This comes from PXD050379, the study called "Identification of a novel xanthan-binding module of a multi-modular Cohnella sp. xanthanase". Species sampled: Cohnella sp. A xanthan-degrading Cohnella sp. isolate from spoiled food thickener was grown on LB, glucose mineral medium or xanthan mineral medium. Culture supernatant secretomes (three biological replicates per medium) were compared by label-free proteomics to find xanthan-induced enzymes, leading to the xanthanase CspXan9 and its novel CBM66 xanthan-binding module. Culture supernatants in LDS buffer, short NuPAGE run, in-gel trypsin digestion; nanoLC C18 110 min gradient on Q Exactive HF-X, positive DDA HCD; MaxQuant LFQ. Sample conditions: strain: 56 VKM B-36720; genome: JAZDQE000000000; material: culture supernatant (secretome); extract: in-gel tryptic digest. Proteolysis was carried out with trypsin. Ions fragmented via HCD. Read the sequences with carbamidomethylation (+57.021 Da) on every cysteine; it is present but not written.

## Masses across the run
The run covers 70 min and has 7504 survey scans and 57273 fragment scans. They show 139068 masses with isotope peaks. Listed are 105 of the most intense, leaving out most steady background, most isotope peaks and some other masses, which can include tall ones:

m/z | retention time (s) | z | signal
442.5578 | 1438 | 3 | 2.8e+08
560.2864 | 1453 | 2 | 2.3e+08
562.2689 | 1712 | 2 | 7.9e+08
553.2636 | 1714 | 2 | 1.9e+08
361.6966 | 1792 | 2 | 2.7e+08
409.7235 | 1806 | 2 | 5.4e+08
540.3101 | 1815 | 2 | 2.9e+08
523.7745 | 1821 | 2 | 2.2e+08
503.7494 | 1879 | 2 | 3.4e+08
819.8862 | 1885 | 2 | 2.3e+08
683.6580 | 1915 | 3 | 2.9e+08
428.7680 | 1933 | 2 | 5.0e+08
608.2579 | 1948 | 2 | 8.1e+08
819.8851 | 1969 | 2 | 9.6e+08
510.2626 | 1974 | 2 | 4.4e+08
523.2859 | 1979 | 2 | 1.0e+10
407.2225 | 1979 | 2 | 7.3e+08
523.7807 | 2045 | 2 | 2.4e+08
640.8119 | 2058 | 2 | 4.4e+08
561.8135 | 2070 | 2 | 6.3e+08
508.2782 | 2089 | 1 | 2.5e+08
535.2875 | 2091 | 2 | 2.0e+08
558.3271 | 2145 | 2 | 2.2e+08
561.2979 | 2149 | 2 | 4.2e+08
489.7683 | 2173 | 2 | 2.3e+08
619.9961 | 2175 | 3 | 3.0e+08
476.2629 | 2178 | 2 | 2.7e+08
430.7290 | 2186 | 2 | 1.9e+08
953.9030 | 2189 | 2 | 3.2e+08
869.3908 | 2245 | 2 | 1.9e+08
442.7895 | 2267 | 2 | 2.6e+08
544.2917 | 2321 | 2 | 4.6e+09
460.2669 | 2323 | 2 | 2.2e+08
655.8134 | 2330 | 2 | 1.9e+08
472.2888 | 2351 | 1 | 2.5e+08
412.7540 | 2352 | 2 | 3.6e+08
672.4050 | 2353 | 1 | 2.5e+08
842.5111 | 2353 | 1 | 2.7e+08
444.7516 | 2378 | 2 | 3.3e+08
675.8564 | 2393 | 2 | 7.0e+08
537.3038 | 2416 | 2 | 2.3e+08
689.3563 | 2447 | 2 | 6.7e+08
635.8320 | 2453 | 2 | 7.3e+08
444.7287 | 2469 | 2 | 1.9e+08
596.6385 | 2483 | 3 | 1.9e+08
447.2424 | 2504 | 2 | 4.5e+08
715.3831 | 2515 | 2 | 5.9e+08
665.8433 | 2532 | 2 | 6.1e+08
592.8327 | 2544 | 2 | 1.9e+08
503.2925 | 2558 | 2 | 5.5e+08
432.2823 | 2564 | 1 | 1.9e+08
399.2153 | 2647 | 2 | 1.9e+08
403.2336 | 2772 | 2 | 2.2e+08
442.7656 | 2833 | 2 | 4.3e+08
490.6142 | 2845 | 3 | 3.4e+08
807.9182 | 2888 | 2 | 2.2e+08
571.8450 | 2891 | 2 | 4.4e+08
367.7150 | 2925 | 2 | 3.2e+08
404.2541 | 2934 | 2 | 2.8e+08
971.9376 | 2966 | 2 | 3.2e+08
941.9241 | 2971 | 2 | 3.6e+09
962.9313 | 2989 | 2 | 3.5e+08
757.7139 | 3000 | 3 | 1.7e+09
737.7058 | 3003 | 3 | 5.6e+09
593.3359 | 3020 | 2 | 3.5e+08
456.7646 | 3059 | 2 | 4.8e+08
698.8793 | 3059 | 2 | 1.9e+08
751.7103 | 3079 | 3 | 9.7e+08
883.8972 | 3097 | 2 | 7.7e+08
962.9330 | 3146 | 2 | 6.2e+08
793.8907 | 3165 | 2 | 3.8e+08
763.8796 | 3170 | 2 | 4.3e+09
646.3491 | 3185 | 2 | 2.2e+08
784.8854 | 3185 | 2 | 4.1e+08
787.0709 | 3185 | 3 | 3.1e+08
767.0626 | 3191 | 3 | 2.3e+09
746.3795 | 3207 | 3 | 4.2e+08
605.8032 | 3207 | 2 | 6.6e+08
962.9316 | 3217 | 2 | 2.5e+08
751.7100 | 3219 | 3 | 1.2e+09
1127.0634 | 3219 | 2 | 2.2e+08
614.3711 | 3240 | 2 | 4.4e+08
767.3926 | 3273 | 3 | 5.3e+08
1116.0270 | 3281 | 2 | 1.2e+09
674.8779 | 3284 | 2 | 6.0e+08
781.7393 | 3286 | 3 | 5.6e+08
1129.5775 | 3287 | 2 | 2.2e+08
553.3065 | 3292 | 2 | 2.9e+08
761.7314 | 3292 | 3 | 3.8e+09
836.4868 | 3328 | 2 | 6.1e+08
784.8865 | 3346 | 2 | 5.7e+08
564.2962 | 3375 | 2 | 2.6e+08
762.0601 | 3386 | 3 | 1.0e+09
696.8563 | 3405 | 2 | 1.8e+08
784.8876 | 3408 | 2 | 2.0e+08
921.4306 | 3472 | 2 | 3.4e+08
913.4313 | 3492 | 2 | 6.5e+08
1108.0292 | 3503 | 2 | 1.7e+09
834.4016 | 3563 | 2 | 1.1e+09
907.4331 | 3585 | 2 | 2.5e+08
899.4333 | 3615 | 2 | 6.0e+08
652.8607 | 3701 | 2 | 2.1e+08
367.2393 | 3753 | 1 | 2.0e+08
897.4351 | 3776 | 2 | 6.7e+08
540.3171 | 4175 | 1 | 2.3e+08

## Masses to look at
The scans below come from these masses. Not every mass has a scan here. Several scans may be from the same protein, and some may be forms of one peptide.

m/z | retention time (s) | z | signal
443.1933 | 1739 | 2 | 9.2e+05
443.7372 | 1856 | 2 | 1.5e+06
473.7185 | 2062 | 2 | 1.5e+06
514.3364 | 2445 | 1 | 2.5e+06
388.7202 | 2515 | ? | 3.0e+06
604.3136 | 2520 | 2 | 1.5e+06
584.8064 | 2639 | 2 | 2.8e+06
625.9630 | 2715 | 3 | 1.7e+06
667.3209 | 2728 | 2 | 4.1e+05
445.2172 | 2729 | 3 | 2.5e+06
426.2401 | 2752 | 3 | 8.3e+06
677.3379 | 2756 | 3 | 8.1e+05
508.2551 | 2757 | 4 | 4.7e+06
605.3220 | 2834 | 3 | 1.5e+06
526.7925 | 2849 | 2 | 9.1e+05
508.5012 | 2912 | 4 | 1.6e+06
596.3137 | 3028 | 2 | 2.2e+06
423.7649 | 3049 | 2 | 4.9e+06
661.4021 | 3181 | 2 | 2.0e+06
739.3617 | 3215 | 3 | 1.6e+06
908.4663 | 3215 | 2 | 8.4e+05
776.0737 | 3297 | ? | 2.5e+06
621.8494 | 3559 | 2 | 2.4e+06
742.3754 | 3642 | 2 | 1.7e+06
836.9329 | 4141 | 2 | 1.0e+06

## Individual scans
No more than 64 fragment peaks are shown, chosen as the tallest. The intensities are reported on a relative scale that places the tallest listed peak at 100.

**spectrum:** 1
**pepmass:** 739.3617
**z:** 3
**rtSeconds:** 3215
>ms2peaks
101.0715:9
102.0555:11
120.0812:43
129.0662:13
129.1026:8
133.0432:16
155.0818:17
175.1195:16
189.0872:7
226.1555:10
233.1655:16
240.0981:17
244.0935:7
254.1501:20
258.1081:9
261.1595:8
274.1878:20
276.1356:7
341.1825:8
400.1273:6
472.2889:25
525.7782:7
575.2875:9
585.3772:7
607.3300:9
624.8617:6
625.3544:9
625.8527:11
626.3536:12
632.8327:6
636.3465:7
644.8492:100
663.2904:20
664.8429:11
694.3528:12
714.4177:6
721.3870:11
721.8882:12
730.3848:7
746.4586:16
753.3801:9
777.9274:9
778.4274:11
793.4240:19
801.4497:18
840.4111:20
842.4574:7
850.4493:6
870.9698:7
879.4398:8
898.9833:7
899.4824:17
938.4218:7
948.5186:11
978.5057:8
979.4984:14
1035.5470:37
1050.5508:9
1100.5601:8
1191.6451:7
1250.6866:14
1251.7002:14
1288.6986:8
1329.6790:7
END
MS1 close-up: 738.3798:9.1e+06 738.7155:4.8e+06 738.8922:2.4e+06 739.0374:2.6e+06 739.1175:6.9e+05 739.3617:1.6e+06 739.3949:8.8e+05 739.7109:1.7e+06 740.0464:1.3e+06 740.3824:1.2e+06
Assignment: EQCGGGALIDLGCHPVYLVR at M+2 (confidence 0.90)
From: Gfo/Idh/MocA family oxidoreductase (KB449_20865, A0ABT6TL25, Cohnella hashimotonis)
Explained peaks: 101.0715 (immonium Q); 102.0555 (a1); 133.0432 (immonium C(cam)); 175.1195 (y1); 240.0981 (b2-18); 258.1081 (b2); 274.1878 (y2); 400.1273 (b3-18); 607.3300 (y10^2); 664.8429 (y11^2); 721.3870 (y12^2); 721.8882 (y12^2 iso1); 746.4586 (y6); 777.9274 (y13^2); 778.4274 (y13^2 iso1); 898.9833 (y17^2); 899.4824 (y17^2 iso1); 1100.5601 (y9)

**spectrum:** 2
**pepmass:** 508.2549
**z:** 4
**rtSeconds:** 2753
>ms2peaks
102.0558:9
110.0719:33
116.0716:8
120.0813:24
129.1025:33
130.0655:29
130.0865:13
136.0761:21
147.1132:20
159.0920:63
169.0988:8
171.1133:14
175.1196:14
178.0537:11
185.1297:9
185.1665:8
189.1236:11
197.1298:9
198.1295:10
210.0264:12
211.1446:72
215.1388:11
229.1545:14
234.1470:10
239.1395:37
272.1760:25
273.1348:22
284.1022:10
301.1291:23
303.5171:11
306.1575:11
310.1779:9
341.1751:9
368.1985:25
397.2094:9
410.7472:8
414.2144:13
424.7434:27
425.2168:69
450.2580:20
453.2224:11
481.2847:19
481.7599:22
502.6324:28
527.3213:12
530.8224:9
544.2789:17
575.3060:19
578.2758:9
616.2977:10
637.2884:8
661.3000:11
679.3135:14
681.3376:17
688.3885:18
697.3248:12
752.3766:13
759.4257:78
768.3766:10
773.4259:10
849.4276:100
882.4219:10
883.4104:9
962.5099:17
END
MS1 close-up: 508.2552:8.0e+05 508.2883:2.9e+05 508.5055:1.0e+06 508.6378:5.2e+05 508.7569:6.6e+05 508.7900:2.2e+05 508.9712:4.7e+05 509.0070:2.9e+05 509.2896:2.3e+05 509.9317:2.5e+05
Assignment: LSHNGSTANWLPAHFYSK (confidence 0.99)
From: Gfo/Idh/MocA family oxidoreductase (KB449_20865, A0ABT6TL25, Cohnella hashimotonis)
Explained peaks: 110.0719 (immonium H); 120.0813 (immonium F); 129.1025 (y1-18); 130.0865 (y1-17); 136.0761 (immonium Y); 147.1132 (y1); 159.0920 (immonium W); 169.0988 (int(PA)); 211.1446 (int(LP)); 234.1470 (y2); 273.1348 (int(NW-28)); 301.1291 (int(NW)); 306.1575 (int(PAH)); 341.1751 (y5^2); 397.2094 (y3); 414.2144 (int(NWL)); 425.2168 (y7^2); 453.2224 (int(PAHF)); 481.7599 (y8^2); 544.2789 (y4); 578.2758 (b6-18); 679.3135 (b7-18); 681.3376 (y5); 697.3248 (b7); 752.3766 (y6); 768.3766 (b8); 849.4276 (y7); 962.5099 (y8)

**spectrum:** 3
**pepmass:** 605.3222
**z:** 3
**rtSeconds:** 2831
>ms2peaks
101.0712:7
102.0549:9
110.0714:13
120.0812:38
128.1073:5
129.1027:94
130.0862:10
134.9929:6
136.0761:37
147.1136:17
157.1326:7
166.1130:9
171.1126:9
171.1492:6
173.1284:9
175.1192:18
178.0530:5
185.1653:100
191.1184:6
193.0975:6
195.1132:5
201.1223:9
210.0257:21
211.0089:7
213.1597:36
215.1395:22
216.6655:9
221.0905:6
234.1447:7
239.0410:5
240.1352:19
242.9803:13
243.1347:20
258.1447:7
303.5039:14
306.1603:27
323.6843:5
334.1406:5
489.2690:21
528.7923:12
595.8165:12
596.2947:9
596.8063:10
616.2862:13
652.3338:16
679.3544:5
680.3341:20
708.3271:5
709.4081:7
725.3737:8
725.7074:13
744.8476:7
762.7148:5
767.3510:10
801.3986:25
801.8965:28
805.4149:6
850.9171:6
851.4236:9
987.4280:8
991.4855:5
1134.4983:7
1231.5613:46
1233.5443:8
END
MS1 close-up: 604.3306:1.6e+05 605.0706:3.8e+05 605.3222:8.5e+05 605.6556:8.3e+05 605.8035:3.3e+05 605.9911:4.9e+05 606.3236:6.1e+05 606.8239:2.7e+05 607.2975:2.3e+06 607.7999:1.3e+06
Assignment: LVIEKPFGYDYPSASK (confidence 0.99)
From: Glucose-6-phosphate 1-dehydrogenase (zwf, A0ABT6TML4, Cohnella hashimotonis)
Explained peaks: 102.0549 (immonium E); 120.0812 (immonium F); 129.1027 (y1-18); 130.0862 (y1-17); 136.0761 (immonium Y); 147.1136 (y1); 185.1653 (a2); 193.0975 (int(GY-28)); 213.1597 (b2); 215.1395 (int(IE-28)); 221.0905 (int(GY)); 234.1447 (y2); 240.1352 (int(EK-18)); 243.1347 (int(IE)); 258.1447 (int(EK)); 489.2690 (y5); 616.2862 (y11^2); 652.3338 (y6); 680.3341 (y12^2); 744.8476 (y13^2); 767.3510 (y7); 801.3986 (y14^2); 801.8965 (y14^2 iso1); 850.9171 (y15^2); 851.4236 (y15^2 iso1); 987.4280 (y9); 1134.4983 (y10); 1231.5613 (y11)

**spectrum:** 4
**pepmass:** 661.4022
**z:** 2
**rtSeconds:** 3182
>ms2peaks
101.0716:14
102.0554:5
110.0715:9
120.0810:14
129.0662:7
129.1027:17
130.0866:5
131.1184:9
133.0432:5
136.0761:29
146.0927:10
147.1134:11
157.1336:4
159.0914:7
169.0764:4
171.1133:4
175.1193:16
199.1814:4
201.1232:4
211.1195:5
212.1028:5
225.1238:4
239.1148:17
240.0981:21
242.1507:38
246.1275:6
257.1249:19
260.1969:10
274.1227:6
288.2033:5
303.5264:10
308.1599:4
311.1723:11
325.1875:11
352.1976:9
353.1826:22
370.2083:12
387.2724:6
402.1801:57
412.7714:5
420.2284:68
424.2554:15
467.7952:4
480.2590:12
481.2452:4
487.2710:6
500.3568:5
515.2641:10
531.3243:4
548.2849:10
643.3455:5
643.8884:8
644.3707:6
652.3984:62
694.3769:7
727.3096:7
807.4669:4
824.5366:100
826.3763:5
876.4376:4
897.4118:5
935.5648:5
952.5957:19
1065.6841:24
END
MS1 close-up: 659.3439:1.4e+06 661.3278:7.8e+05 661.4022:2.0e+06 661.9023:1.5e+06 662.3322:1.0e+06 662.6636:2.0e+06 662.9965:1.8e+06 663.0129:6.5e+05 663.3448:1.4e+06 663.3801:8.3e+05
Assignment: QQLQPNLLVIR (confidence 0.99)
From: Glucose-6-phosphate 1-dehydrogenase (zwf, A0ABT6TML4, Cohnella hashimotonis)
Explained peaks: 101.0716 (a1); 175.1193 (y1); 212.1028 (int(PN)); 239.1148 (b2-18); 240.0981 (b2-17); 242.1507 (int(QL)); 257.1249 (b2); 288.2033 (y2); 325.1875 (int(PNL)); 352.1976 (b3-18); 353.1826 (b3-17); 370.2083 (b3); 387.2724 (y3); 412.7714 (y7^2); 480.2590 (b4-18); 481.2452 (b4-17); 500.3568 (y4); 652.3984 (p-18^2); 824.5366 (y7); 935.5648 (y8-17); 952.5957 (y8); 1065.6841 (y9)

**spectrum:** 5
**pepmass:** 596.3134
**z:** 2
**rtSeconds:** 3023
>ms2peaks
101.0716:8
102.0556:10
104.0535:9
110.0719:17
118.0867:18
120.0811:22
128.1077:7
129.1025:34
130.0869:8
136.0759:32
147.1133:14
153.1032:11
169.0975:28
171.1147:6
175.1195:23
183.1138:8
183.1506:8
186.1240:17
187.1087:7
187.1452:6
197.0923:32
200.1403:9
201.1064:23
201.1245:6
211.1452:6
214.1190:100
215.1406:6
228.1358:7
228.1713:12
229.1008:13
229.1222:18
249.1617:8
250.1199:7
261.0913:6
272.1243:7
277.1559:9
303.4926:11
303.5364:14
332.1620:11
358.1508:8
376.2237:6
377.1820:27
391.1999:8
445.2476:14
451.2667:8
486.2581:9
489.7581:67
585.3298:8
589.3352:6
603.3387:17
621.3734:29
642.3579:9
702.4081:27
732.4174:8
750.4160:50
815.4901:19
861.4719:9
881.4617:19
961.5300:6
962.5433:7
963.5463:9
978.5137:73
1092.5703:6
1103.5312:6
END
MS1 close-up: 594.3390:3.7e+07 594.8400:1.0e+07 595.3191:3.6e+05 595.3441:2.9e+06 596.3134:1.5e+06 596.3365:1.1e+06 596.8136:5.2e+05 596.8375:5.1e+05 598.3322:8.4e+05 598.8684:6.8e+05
Assignment: VNPMEGIYIR (confidence 0.99)
From: Glucose-6-phosphate 1-dehydrogenase (zwf, A0ABT6TML4, Cohnella hashimotonis)
Explained peaks: 102.0556 (immonium E); 104.0535 (immonium M); 136.0759 (immonium Y); 171.1147 (int(GI)); 175.1195 (y1); 186.1240 (a2); 197.0923 (b2-17); 201.1064 (int(PM-28)); 214.1190 (b2); 229.1008 (int(PM)); 249.1617 (int(IY-28)); 261.0913 (int(ME)); 277.1559 (int(IY)); 451.2667 (y3); 489.7581 (y8^2); 621.3734 (y5); 750.4160 (y6); 881.4617 (y7); 978.5137 (y8)

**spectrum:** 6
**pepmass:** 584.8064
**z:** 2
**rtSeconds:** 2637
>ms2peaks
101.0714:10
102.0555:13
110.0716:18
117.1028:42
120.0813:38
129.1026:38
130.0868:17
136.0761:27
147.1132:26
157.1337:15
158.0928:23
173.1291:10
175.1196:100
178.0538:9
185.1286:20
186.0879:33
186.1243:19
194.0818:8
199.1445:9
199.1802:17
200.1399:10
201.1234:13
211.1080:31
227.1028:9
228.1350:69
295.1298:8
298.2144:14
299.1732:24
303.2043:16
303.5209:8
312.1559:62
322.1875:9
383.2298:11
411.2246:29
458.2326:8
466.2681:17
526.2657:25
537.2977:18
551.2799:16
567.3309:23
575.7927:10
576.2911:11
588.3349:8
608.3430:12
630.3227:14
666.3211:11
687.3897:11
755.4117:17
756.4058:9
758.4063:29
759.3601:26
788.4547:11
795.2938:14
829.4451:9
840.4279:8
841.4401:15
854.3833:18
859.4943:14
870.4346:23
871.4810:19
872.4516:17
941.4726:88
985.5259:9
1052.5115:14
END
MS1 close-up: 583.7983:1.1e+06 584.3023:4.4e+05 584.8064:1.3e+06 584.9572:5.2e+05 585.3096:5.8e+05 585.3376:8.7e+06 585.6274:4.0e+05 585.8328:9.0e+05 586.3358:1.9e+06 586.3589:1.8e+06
Assignment: VQADFAAYGVK (confidence 0.99)
From: Threonine synthase (thrC, A0ABT6TRQ8, Cohnella hashimotonis)
Explained peaks: 101.0714 (immonium Q); 120.0813 (immonium F); 129.1026 (y1-18); 130.0868 (y1-17); 136.0761 (immonium Y); 147.1132 (y1); 200.1399 (a2); 211.1080 (b2-17); 228.1350 (b2); 299.1732 (b3); 303.2043 (y3); 466.2681 (y4); 526.2657 (y10-18^2); 576.2911 (p-17^2); 608.3430 (y6); 755.4117 (y7); 870.4346 (y8); 941.4726 (y9); 1052.5115 (y10-17)

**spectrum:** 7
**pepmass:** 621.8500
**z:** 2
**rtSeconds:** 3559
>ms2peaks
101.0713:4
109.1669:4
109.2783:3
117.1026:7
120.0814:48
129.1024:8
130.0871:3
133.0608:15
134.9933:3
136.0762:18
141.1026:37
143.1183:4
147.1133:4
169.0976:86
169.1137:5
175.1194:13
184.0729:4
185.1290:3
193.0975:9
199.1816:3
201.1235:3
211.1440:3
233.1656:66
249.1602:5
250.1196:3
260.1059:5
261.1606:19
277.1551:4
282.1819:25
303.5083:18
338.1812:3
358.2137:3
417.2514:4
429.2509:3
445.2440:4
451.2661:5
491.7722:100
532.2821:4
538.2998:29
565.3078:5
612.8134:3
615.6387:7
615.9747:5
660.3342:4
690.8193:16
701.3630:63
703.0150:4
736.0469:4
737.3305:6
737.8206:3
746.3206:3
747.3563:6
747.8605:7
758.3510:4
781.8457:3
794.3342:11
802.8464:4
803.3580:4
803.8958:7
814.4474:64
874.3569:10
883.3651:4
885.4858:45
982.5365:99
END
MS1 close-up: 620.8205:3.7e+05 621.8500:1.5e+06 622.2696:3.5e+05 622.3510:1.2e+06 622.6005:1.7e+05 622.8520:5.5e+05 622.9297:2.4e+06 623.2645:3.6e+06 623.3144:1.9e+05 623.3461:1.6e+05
Assignment: LFPALYSLYR (confidence 0.99)
From: Glucose-6-phosphate 1-dehydrogenase (zwf, A0ABT6TML4, Cohnella hashimotonis)
Explained peaks: 120.0814 (immonium F); 136.0762 (immonium Y); 141.1026 (int(PA-28)); 169.0976 (int(PA)); 175.1194 (y1); 185.1290 (int(AL)); 201.1235 (int(SL)); 233.1656 (a2); 249.1602 (int(LY-28)); 261.1606 (b2); 277.1551 (int(LY)); 282.1819 (int(PAL)); 338.1812 (y2); 358.2137 (b3); 429.2509 (b4); 445.2440 (int(PALY)); 451.2661 (y3); 491.7722 (y8^2); 532.2821 (int(PALYS)); 538.2998 (y4); 565.3078 (y9^2); 701.3630 (y5); 814.4474 (y6); 885.4858 (y7); 982.5365 (y8)

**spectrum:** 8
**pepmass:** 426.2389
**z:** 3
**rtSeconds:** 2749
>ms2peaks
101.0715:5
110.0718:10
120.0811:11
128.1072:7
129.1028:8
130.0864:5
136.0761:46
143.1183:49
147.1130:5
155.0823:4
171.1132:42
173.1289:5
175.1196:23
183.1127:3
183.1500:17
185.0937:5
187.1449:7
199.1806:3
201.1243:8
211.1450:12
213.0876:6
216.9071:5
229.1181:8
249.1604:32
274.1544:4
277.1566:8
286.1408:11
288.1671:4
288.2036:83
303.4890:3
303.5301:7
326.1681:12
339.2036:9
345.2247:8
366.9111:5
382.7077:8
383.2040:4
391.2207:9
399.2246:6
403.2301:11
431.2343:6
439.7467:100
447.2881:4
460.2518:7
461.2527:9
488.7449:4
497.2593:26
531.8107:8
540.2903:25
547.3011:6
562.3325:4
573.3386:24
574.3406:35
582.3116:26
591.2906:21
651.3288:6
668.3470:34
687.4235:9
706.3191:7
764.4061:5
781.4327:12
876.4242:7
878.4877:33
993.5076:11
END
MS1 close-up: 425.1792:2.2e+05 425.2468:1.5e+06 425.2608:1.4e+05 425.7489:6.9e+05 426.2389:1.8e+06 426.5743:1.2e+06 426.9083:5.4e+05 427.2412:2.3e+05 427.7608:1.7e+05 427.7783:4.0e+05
Assignment: LGIDPLQHDIR (confidence 0.99)
From: Glycine--tRNA ligase alpha subunit (glyQ, A0ABT6TIE6, Cohnella hashimotonis)
Explained peaks: 101.0715 (immonium Q); 110.0718 (immonium H); 143.1183 (a2); 171.1132 (b2); 175.1196 (y1); 183.1500 (int(PL-28)); 185.0937 (int(DP-28)); 201.1243 (int(ID-28)); 211.1450 (int(PL)); 213.0876 (int(DP)); 229.1181 (int(ID)); 286.1408 (int(GID)); 288.2036 (y2); 326.1681 (y5-17^2); 339.2036 (int(PLQ)); 382.7077 (y6-17^2); 391.2207 (y6^2); 399.2246 (b4); 403.2301 (y3); 431.2343 (y7-17^2); 439.7467 (y7^2); 488.7449 (y8-17^2); 497.2593 (y8^2); 540.2903 (y4); 582.3116 (y10^2); 591.2906 (int(PLQHD)); 651.3288 (y5-17); 668.3470 (y5); 764.4061 (y6-17); 781.4327 (y6); 878.4877 (y7); 993.5076 (y8)

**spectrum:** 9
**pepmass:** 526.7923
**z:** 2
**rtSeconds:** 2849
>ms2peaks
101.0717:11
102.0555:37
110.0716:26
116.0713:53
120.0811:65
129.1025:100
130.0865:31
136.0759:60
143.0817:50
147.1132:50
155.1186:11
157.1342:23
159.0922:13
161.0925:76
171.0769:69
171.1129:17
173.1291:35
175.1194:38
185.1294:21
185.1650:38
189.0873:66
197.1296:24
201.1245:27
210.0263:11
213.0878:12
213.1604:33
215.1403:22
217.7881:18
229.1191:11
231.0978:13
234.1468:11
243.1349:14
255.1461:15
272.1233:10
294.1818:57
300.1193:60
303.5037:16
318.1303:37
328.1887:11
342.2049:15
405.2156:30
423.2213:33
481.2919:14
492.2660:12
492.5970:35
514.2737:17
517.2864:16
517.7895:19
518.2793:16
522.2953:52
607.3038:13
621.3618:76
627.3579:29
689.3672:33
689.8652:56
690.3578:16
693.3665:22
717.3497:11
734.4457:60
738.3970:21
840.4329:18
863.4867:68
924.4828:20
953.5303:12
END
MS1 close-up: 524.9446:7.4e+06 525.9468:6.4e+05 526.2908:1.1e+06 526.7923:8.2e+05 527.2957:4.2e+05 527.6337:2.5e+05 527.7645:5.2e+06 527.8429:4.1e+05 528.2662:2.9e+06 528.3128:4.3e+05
Assignment: STEIVVEFK at M+1 (confidence 0.99)
From: Glucose-6-phosphate 1-dehydrogenase (zwf, A0ABT6TML4, Cohnella hashimotonis)
Explained peaks: 102.0555 (immonium E); 120.0811 (immonium F); 129.1025 (y1-18); 130.0865 (y1-17); 147.1132 (y1); 161.0925 (a2); 171.0769 (b2-18); 185.1650 (int(IV-28)); 189.0873 (b2); 201.1245 (int(VE-28)); 213.0878 (int(TE-18)); 213.1604 (int(IV)); 215.1403 (int(EI-28)); 229.1191 (int(VE)); 231.0978 (int(TE)); 243.1349 (int(EI)); 294.1818 (y2); 300.1193 (b3-18); 318.1303 (b3); 328.1887 (int(VVE)); 342.2049 (int(EIV)); 405.2156 (y3-18); 423.2213 (y3); 517.2864 (p-18^2); 517.7895 (p-18^2 iso1); 522.2953 (y4); 621.3618 (y5); 734.4457 (y6); 863.4867 (y7)

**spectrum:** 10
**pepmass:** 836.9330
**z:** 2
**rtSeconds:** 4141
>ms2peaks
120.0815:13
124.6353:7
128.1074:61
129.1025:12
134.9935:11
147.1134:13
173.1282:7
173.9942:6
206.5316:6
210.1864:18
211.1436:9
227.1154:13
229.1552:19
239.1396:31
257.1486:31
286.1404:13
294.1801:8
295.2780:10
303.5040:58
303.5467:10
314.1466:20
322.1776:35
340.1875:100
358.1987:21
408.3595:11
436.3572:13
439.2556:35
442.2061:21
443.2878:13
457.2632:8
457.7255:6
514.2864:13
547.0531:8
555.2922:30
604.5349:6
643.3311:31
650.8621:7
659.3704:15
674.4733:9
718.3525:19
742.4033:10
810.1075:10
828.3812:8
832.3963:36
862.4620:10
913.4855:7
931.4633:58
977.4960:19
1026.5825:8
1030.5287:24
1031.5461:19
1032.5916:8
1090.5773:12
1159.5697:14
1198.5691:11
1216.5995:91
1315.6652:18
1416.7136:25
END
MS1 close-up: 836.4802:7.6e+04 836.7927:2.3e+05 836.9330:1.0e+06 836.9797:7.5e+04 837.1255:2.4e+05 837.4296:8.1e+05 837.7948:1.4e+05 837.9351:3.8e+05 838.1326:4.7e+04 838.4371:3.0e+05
Assignment: [Acetyl]-ITTVGEVVNYIQSHA (confidence 0.90)
From: Acyl carrier protein (acpP, A0ABT6TKB6, Cohnella hashimotonis)
Explained peaks: 128.1074 (a1); 227.1154 (y2); 229.1552 (a2); 239.1396 (b2-18); 257.1486 (b2); 286.1404 (int(VGE)); 314.1466 (y3); 340.1875 (b3-18); 358.1987 (b3); 439.2556 (b4-18); 442.2061 (y4); 457.2632 (b4); 457.7255 (y8-17^2); 514.2864 (b5); 555.2922 (y5); 643.3311 (b6); 718.3525 (y6); 742.4033 (b7); 832.3963 (y7); 931.4633 (y8); 1030.5287 (y9); 1159.5697 (y10); 1216.5995 (y11); 1315.6652 (y12); 1416.7136 (y13)

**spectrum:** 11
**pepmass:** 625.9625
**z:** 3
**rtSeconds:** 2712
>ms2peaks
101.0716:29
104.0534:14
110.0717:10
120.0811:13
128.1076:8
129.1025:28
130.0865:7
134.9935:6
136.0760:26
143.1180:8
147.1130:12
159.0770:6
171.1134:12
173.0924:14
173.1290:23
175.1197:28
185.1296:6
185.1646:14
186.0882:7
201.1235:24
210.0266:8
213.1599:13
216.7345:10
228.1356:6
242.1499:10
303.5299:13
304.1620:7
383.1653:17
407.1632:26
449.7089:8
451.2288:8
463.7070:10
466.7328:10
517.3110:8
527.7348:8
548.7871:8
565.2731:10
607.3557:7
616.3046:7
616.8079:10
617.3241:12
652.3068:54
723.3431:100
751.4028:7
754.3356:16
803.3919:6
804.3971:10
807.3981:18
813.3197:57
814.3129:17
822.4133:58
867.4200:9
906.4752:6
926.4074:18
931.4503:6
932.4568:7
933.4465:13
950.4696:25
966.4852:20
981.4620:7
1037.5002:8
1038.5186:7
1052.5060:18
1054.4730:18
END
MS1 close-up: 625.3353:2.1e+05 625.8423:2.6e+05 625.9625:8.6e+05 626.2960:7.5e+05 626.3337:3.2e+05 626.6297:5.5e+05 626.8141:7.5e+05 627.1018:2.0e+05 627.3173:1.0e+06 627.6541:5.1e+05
Assignment: GTHSPSMDIQVASNFER (confidence 0.99)
From: Threonine synthase (thrC, A0ABT6TRQ8, Cohnella hashimotonis)
Explained peaks: 101.0716 (immonium Q); 104.0534 (immonium M); 110.0717 (immonium H); 120.0811 (immonium F); 143.1180 (int(VA-28)); 159.0770 (b2); 171.1134 (int(VA)); 175.1197 (y1); 228.1356 (int(QV)); 242.1499 (int(IQ)); 304.1620 (y2); 383.1653 (b4); 407.1632 (b8^2); 451.2288 (y3); 463.7070 (b9^2); 466.7328 (y8-18^2); 527.7348 (b10^2); 565.2731 (y4); 652.3068 (y5); 723.3431 (y6); 804.3971 (y7-18); 813.3197 (b8); 822.4133 (y7); 926.4074 (b9); 932.4568 (y8-18); 933.4465 (y8-17); 950.4696 (y8); 1054.4730 (b10)

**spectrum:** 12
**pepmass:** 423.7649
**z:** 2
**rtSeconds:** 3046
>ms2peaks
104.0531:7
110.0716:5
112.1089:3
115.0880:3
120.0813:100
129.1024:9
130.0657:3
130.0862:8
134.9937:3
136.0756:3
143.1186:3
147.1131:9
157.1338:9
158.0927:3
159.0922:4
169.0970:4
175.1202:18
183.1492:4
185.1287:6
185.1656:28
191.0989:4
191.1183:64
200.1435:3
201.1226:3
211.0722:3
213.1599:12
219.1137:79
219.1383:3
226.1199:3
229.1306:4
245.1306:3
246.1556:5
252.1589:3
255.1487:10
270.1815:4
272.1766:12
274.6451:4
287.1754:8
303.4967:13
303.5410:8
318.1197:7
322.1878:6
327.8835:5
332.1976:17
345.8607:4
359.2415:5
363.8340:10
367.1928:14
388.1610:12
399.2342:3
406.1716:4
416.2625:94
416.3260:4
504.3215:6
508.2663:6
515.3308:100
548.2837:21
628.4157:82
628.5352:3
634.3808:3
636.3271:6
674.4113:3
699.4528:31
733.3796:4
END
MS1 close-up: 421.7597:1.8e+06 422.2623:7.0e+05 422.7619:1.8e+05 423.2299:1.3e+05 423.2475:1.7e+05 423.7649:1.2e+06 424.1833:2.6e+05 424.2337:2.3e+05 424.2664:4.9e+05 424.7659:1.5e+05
Assignment: FAIVGLAR (confidence 0.99)
From: Glucose-6-phosphate 1-dehydrogenase (zwf, A0ABT6TML4, Cohnella hashimotonis)
Explained peaks: 120.0813 (immonium F); 157.1338 (int(AI-28)); 158.0927 (y1-17); 175.1202 (y1); 185.1287 (int(AI)); 185.1656 (int(IV-28)); 191.1183 (a2); 213.1599 (int(IV)); 219.1137 (b2); 229.1306 (y2-17); 246.1556 (y2); 270.1815 (int(IVG)); 332.1976 (b3); 359.2415 (y3); 399.2342 (y4-17); 416.2625 (y4); 515.3308 (y5); 628.4157 (y6); 699.4528 (y7)

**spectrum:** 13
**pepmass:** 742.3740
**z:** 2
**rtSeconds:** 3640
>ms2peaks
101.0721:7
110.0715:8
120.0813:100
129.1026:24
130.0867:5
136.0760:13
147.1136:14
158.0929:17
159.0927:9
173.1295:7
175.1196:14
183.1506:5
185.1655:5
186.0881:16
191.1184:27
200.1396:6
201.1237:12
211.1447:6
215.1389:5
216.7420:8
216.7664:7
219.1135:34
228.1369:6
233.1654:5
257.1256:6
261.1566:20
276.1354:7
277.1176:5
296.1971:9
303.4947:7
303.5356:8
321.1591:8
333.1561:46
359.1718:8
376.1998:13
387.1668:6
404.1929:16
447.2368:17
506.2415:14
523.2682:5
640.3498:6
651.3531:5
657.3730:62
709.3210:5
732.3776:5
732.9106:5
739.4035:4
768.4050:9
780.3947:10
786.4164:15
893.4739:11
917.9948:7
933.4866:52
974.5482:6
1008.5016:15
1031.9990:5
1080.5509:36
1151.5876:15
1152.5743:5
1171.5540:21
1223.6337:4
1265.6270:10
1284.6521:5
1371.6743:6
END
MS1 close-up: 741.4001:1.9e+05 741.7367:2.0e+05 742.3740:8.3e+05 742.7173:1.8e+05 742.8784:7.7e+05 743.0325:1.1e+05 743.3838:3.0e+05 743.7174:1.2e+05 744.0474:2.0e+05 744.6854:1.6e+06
Assignment: FANAFFEPLWNK (confidence 0.99)
From: Glucose-6-phosphate 1-dehydrogenase (zwf, A0ABT6TML4, Cohnella hashimotonis)
Explained peaks: 120.0813 (immonium F); 129.1026 (y1-18); 130.0867 (y1-17); 147.1136 (y1); 158.0929 (int(AN-28)); 159.0927 (immonium W); 183.1506 (int(PL-28)); 186.0881 (int(AN)); 191.1184 (a2); 211.1447 (int(PL)); 219.1135 (b2); 257.1256 (int(ANA)); 261.1566 (y2); 277.1176 (int(FE)); 333.1561 (b3); 376.1998 (a4); 387.1668 (b4-17); 404.1929 (b4); 447.2368 (y3); 640.3498 (y5-17); 657.3730 (y5); 768.4050 (y6-18); 786.4164 (y6); 933.4866 (y7); 1080.5509 (y8); 1151.5876 (y9); 1265.6270 (y10)

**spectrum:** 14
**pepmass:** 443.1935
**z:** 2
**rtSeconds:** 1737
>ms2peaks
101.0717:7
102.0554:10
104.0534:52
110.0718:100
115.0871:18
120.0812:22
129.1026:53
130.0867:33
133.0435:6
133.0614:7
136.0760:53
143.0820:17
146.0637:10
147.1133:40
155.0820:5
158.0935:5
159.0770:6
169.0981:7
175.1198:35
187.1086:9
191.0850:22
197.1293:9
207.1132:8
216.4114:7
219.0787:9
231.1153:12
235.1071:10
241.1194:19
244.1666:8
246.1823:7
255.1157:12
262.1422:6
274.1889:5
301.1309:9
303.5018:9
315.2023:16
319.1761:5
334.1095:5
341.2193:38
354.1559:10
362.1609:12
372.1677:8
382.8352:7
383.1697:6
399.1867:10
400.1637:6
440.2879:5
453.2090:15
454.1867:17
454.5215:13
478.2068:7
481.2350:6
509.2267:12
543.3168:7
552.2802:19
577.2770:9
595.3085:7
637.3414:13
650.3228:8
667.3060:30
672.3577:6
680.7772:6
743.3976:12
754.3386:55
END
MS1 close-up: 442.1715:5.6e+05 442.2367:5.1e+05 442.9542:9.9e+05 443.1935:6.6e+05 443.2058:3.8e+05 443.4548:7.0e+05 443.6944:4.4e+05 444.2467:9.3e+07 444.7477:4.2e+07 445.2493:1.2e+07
Assignment: MSDVYDR (confidence 0.98)
From: Acyl carrier protein (acpP, A0ABT6TKB6, Cohnella hashimotonis)
Explained peaks: 104.0534 (immonium M); 136.0760 (immonium Y); 158.0935 (y1-17); 175.1198 (y1); 191.0850 (a2); 219.0787 (b2); 334.1095 (b3); 453.2090 (y3); 552.2802 (y4); 667.3060 (y5); 754.3386 (y6)

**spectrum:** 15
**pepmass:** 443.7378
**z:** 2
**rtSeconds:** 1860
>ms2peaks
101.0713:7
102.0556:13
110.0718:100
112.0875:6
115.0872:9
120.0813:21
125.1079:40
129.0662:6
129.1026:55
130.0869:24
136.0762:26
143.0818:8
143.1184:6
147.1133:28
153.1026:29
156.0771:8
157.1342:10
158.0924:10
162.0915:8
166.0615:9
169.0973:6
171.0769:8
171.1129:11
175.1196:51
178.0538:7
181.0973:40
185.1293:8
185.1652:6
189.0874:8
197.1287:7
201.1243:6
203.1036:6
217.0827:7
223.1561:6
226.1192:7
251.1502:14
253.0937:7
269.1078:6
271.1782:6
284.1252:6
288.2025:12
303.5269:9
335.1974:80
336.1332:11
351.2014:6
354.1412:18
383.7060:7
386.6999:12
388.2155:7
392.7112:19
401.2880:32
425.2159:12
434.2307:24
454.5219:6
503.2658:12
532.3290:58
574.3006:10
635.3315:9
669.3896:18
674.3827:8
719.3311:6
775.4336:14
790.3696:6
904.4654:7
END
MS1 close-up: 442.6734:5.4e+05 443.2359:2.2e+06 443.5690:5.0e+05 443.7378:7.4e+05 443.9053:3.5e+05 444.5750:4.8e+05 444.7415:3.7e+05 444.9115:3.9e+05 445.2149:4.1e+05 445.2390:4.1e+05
Assignment: HSEMLLR at M+1 (confidence 0.85)
From: Replicative DNA helicase loader DnaB (DFP98_11595, A0A3D9JNC1, Cohnella phaseoli)
Explained peaks: 102.0556 (immonium E); 110.0718 (immonium H); 112.0875 (immonium R-17); 158.0924 (y1-17); 175.1196 (y1); 271.1782 (y2-17); 288.2025 (y2); 336.1332 (b3-18); 354.1412 (b3); 401.2880 (y3); 434.2307 (p-18^2); 532.3290 (y4)

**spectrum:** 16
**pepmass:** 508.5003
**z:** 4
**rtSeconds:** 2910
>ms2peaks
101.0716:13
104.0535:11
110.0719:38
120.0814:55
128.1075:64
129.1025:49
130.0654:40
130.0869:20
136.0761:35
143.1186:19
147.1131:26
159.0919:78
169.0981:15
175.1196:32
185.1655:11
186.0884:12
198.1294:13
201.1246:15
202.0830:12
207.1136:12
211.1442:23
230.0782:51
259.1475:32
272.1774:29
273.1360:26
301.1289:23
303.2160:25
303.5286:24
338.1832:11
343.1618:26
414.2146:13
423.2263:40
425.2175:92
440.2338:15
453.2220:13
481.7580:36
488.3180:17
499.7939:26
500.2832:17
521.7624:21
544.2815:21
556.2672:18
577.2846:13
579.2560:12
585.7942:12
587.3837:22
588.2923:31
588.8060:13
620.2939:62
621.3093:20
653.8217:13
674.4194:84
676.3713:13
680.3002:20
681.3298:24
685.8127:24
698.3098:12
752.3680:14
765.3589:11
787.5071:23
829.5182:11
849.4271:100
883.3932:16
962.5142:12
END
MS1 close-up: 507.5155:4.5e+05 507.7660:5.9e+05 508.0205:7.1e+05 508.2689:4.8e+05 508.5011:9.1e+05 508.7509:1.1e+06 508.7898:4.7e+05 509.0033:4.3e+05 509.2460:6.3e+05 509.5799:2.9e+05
Against scan 2, this peptide measures about 0.98 Da heavier. Shared peaks include scan 2's y1, y4, y5, y6, y7, y7^2, y8 and y8^2. Shifted by that mass: scan 2's b7 to 698.3098.
Assignment: LSHN[Deamidated]GSTANWLPAHFYSK (confidence 0.95)
From: Gfo/Idh/MocA family oxidoreductase (KB449_20865, A0ABT6TL25, Cohnella hashimotonis)
Explained peaks: 110.0719 (immonium H); 120.0814 (immonium F); 129.1025 (y1-18); 130.0869 (y1-17); 136.0761 (immonium Y); 147.1131 (y1); 159.0919 (immonium W); 201.1246 (b2); 338.1832 (b3); 414.2146 (int(NWL)); 425.2175 (y7^2); 453.2220 (int(PAHF)); 481.7580 (y8^2); 544.2815 (y4); 579.2560 (b6-18); 680.3002 (b7-18); 681.3298 (y5); 698.3098 (b7); 752.3680 (y6); 849.4271 (y7); 883.3932 (b9); 962.5142 (y8)

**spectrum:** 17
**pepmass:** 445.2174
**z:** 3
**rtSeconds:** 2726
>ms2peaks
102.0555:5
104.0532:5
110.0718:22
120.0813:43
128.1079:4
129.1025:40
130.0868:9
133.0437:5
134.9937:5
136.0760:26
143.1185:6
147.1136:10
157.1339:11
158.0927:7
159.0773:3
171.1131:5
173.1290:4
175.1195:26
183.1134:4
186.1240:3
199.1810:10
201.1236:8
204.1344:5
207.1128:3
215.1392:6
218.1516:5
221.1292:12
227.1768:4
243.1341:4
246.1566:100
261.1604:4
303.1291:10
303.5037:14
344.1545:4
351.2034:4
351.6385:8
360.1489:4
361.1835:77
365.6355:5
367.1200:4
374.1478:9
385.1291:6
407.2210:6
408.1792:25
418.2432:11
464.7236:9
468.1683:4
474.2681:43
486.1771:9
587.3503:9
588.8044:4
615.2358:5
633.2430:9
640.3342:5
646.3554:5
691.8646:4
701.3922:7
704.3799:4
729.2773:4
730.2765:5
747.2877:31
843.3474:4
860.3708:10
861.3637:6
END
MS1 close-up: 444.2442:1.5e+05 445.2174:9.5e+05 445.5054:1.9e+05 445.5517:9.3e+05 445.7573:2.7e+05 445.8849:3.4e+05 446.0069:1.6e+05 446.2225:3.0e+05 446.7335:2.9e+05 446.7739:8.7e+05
Assignment: CSHTFNLLDAR (confidence 0.99)
From: Glycine--tRNA ligase alpha subunit (glyQ, A0ABT6TIE6, Cohnella hashimotonis)
Explained peaks: 110.0718 (immonium H); 120.0813 (immonium F); 133.0437 (a1); 158.0927 (y1-17); 175.1195 (y1); 199.1810 (int(LL-28)); 227.1768 (int(LL)); 246.1566 (y2); 344.1545 (y3-17); 351.2034 (y6^2); 361.1835 (y3); 365.6355 (b6-17^2); 367.1200 (b3-18); 374.1478 (b6^2); 385.1291 (b3); 468.1683 (b4-18); 474.2681 (y4); 486.1771 (b4); 587.3503 (y5); 615.2358 (b5-18); 633.2430 (b5); 701.3922 (y6); 729.2773 (b6-18); 747.2877 (b6); 843.3474 (b7-17); 860.3708 (b7)

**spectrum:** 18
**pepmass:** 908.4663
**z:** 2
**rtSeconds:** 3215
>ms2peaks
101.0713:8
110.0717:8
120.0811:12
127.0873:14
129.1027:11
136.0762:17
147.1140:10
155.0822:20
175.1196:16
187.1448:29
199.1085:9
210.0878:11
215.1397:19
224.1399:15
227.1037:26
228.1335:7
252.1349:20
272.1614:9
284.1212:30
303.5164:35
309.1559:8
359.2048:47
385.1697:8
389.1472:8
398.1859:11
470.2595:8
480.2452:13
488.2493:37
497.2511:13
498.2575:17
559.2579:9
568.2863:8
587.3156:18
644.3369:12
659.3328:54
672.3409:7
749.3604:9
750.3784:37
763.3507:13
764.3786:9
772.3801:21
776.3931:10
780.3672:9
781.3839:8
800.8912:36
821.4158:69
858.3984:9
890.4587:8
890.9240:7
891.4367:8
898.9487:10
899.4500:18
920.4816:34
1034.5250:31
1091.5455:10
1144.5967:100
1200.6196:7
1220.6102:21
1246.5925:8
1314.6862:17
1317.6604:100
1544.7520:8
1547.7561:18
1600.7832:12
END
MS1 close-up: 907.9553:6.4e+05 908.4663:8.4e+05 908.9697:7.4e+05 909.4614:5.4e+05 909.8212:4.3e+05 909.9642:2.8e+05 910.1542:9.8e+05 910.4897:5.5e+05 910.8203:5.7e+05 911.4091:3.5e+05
Assignment: TIGPEPWNVAYVEPSR at M+1 (confidence 0.99)
From: Glycine--tRNA ligase alpha subunit (glyQ, A0ABT6TIE6, Cohnella hashimotonis)
Explained peaks: 127.0873 (int(GP-28)); 136.0762 (immonium Y); 155.0822 (int(GP)); 175.1196 (y1); 187.1448 (a2); 199.1085 (int(PE-28)); 215.1397 (b2); 227.1037 (int(PE)); 272.1614 (b3); 359.2048 (y3); 398.1859 (int(PWN)); 470.2595 (a5); 480.2452 (b5-18); 488.2493 (y4); 497.2511 (int(PWNV)); 498.2575 (b5); 568.2863 (int(PWNVA)); 587.3156 (y5); 659.3328 (y11^2); 750.3784 (y6); 772.3801 (y13^2); 781.3839 (b7); 800.8912 (y14^2); 821.4158 (y7); 898.9487 (p-18^2); 899.4500 (p-17^2); 920.4816 (y8); 1034.5250 (y9); 1220.6102 (y10); 1317.6604 (y11); 1600.7832 (y14)

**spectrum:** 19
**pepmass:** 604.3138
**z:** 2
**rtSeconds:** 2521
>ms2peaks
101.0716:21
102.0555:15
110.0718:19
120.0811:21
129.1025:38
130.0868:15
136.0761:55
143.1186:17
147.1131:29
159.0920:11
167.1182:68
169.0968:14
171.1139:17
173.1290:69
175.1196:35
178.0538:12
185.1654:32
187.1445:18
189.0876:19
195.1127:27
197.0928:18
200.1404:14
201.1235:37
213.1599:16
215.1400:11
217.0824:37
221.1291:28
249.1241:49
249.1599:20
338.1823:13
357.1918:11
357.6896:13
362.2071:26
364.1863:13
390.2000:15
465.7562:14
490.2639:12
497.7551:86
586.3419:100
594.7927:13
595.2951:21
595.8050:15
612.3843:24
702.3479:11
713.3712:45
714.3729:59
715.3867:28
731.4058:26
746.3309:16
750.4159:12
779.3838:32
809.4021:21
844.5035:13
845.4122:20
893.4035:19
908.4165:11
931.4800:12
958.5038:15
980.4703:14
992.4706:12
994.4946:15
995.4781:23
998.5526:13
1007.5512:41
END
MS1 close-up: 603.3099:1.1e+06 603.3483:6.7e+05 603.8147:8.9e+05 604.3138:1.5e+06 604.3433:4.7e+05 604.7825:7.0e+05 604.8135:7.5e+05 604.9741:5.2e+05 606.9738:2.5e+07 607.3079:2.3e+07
Against scan 5, this peptide measures about 16.00 Da heavier. Shared peaks include scan 5's y1 and y6. Moved by the same mass, divided by the ion's charge: that scan's y8 to 994.4946, y8^2 to 497.7551.
Assignment: VNPM[Oxidation]EGIYIR (confidence 0.90)
From: Glucose-6-phosphate 1-dehydrogenase (zwf, A0ABT6TML4, Cohnella hashimotonis)
Explained peaks: 102.0555 (immonium E); 136.0761 (immonium Y); 175.1196 (y1); 197.0928 (b2-17); 465.7562 (y8-64^2); 497.7551 (y8^2); 595.2951 (p-18^2); 595.8050 (p-17^2); 750.4159 (y6); 994.4946 (y8)

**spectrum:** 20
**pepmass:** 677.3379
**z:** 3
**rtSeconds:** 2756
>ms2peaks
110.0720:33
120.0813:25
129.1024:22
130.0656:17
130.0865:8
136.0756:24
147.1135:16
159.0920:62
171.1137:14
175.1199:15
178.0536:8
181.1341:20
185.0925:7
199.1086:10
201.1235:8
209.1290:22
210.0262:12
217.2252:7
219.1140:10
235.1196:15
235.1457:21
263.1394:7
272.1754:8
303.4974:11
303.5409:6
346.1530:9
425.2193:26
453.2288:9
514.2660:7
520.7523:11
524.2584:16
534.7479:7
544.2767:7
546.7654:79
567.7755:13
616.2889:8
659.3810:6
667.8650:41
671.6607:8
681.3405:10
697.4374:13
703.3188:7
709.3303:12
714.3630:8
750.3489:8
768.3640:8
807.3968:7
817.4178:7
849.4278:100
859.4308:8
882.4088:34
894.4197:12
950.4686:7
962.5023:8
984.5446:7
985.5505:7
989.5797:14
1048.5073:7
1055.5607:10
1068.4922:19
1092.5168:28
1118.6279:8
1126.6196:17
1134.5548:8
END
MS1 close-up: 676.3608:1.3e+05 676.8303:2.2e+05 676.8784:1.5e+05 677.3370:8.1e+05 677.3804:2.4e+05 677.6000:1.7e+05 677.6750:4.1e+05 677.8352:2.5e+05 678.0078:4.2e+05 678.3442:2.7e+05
Same neutral mass as scan 2, at another charge and at about the same time. Recurring here: that scan's b8, y1, y4, y5, y7, y7^2 and y8.
Assignment: LSHNGSTANWLPAHFYSK (confidence 0.99)
From: Gfo/Idh/MocA family oxidoreductase (KB449_20865, A0ABT6TL25, Cohnella hashimotonis)
Explained peaks: 110.0720 (immonium H); 120.0813 (immonium F); 129.1024 (y1-18); 130.0865 (y1-17); 136.0756 (immonium Y); 147.1135 (y1); 159.0920 (immonium W); 199.1086 (y3^2); 201.1235 (b2); 425.2193 (y7^2); 453.2288 (int(PAHF)); 534.7479 (b10^2); 544.2767 (y4); 616.2889 (int(PAHFY)); 671.6607 (p-17^3); 681.3405 (y5); 703.3188 (int(PAHFYS)); 750.3489 (b8-18); 768.3640 (b8); 849.4278 (y7); 882.4088 (b9); 962.5023 (y8); 1068.4922 (b10)

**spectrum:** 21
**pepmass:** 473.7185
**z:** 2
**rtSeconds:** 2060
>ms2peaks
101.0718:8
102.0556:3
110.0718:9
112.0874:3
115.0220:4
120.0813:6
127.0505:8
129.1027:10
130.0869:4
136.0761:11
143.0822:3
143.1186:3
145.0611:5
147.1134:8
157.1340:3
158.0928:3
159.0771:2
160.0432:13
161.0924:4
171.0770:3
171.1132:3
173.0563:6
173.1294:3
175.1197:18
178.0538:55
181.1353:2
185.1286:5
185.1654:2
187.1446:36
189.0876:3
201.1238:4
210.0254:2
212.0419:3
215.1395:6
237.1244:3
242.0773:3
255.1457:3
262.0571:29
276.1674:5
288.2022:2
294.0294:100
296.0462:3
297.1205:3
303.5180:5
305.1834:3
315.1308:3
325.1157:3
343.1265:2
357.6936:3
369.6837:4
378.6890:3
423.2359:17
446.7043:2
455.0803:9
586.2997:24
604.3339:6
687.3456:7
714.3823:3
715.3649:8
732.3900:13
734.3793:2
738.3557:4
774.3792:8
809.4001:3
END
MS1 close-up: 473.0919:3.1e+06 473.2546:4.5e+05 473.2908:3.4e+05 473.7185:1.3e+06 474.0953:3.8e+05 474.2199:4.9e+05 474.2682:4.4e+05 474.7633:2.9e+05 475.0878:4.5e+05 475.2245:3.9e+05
Assignment: GDSTYFTR (confidence 0.99)
From: Glucose-6-phosphate 1-dehydrogenase (zwf, A0ABT6TML4, Cohnella hashimotonis)
Explained peaks: 112.0874 (immonium R-17); 120.0813 (immonium F); 136.0761 (immonium Y); 145.0611 (a2); 158.0928 (y1-17); 173.0563 (b2); 175.1197 (y1); 242.0773 (b3-18); 276.1674 (y2); 343.1265 (b4-18); 378.6890 (y6-18^2); 423.2359 (y3); 586.2997 (y4); 687.3456 (y5); 774.3792 (y6)

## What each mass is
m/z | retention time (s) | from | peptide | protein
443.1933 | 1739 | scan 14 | MSDVYDR | acpP
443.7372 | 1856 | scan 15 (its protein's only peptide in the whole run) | HSEMLLR at M+1 | Replicative DNA helicase loader DnaB (A0A3D9JNC1) (rests on one peptide)
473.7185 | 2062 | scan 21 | GDSTYFTR | zwf
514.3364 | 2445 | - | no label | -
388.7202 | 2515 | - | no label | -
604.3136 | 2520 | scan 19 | VNPM[Oxidation]EGIYIR | zwf
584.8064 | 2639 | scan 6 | VQADFAAYGVK | thrC
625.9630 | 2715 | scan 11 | GTHSPSMDIQVASNFER | thrC
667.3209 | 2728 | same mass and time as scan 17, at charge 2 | CSHTFNLLDAR | glyQ
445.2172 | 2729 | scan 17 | CSHTFNLLDAR | glyQ
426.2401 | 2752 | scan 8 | LGIDPLQHDIR | glyQ
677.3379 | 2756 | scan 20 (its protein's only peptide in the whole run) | LSHNGSTANWLPAHFYSK | Gfo/Idh/MocA family oxidoreductase (A0ABT6TL25) (rests on one peptide)
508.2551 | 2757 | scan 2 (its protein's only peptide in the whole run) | LSHNGSTANWLPAHFYSK | Gfo/Idh/MocA family oxidoreductase (A0ABT6TL25) (rests on one peptide)
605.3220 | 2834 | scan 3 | LVIEKPFGYDYPSASK | zwf
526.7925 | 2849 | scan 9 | STEIVVEFK at M+1 | zwf
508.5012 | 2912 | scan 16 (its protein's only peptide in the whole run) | LSHN[Deamidated]GSTANWLPAHFYSK | Gfo/Idh/MocA family oxidoreductase (A0ABT6TL25) (rests on one peptide)
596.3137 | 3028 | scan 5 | VNPMEGIYIR | zwf
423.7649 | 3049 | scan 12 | FAIVGLAR | zwf
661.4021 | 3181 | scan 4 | QQLQPNLLVIR | zwf
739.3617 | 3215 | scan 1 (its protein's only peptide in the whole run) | EQCGGGALIDLGCHPVYLVR at M+2 | Gfo/Idh/MocA family oxidoreductase (A0ABT6TL25) (rests on one peptide)
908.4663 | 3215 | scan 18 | TIGPEPWNVAYVEPSR at M+1 | glyQ
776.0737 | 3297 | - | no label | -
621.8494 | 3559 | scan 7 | LFPALYSLYR | zwf
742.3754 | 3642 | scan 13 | FANAFFEPLWNK | zwf
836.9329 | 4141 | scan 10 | [Acetyl]-ITTVGEVVNYIQSHA | acpP

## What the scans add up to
- Scans 1, 2, 16 and 20: 2 peptides of Gfo/Idh/MocA family oxidoreductase (KB449_20865, A0ABT6TL25, Cohnella hashimotonis). These scans cover residues 151-188 of its 330 residues.
- Scans 3, 4, 5, 7, 9, 12, 13, 19 and 21: 8 peptides of Glucose-6-phosphate 1-dehydrogenase (zwf, A0ABT6TML4, Cohnella hashimotonis). These scans cover residues 30-39, 47-54, 156-171, 205-216, 359-367, 379-399 and 442-449 of its 517 residues.
- Scans 6 and 11: 2 peptides of Threonine synthase (thrC, A0ABT6TRQ8, Cohnella hashimotonis). These scans cover residues 304-320 and 356-366 of its 462 residues.
- Scans 8, 17 and 18: 3 peptides of Glycine--tRNA ligase alpha subunit (glyQ, A0ABT6TIE6, Cohnella hashimotonis). These scans cover residues 42-57, 99-109 and 239-249 of its 295 residues.
- Scans 10 and 14: 2 peptides of Acyl carrier protein (acpP, A0ABT6TKB6, Cohnella hashimotonis). These scans cover residues 1-7 and 63-77 of its 77 residues.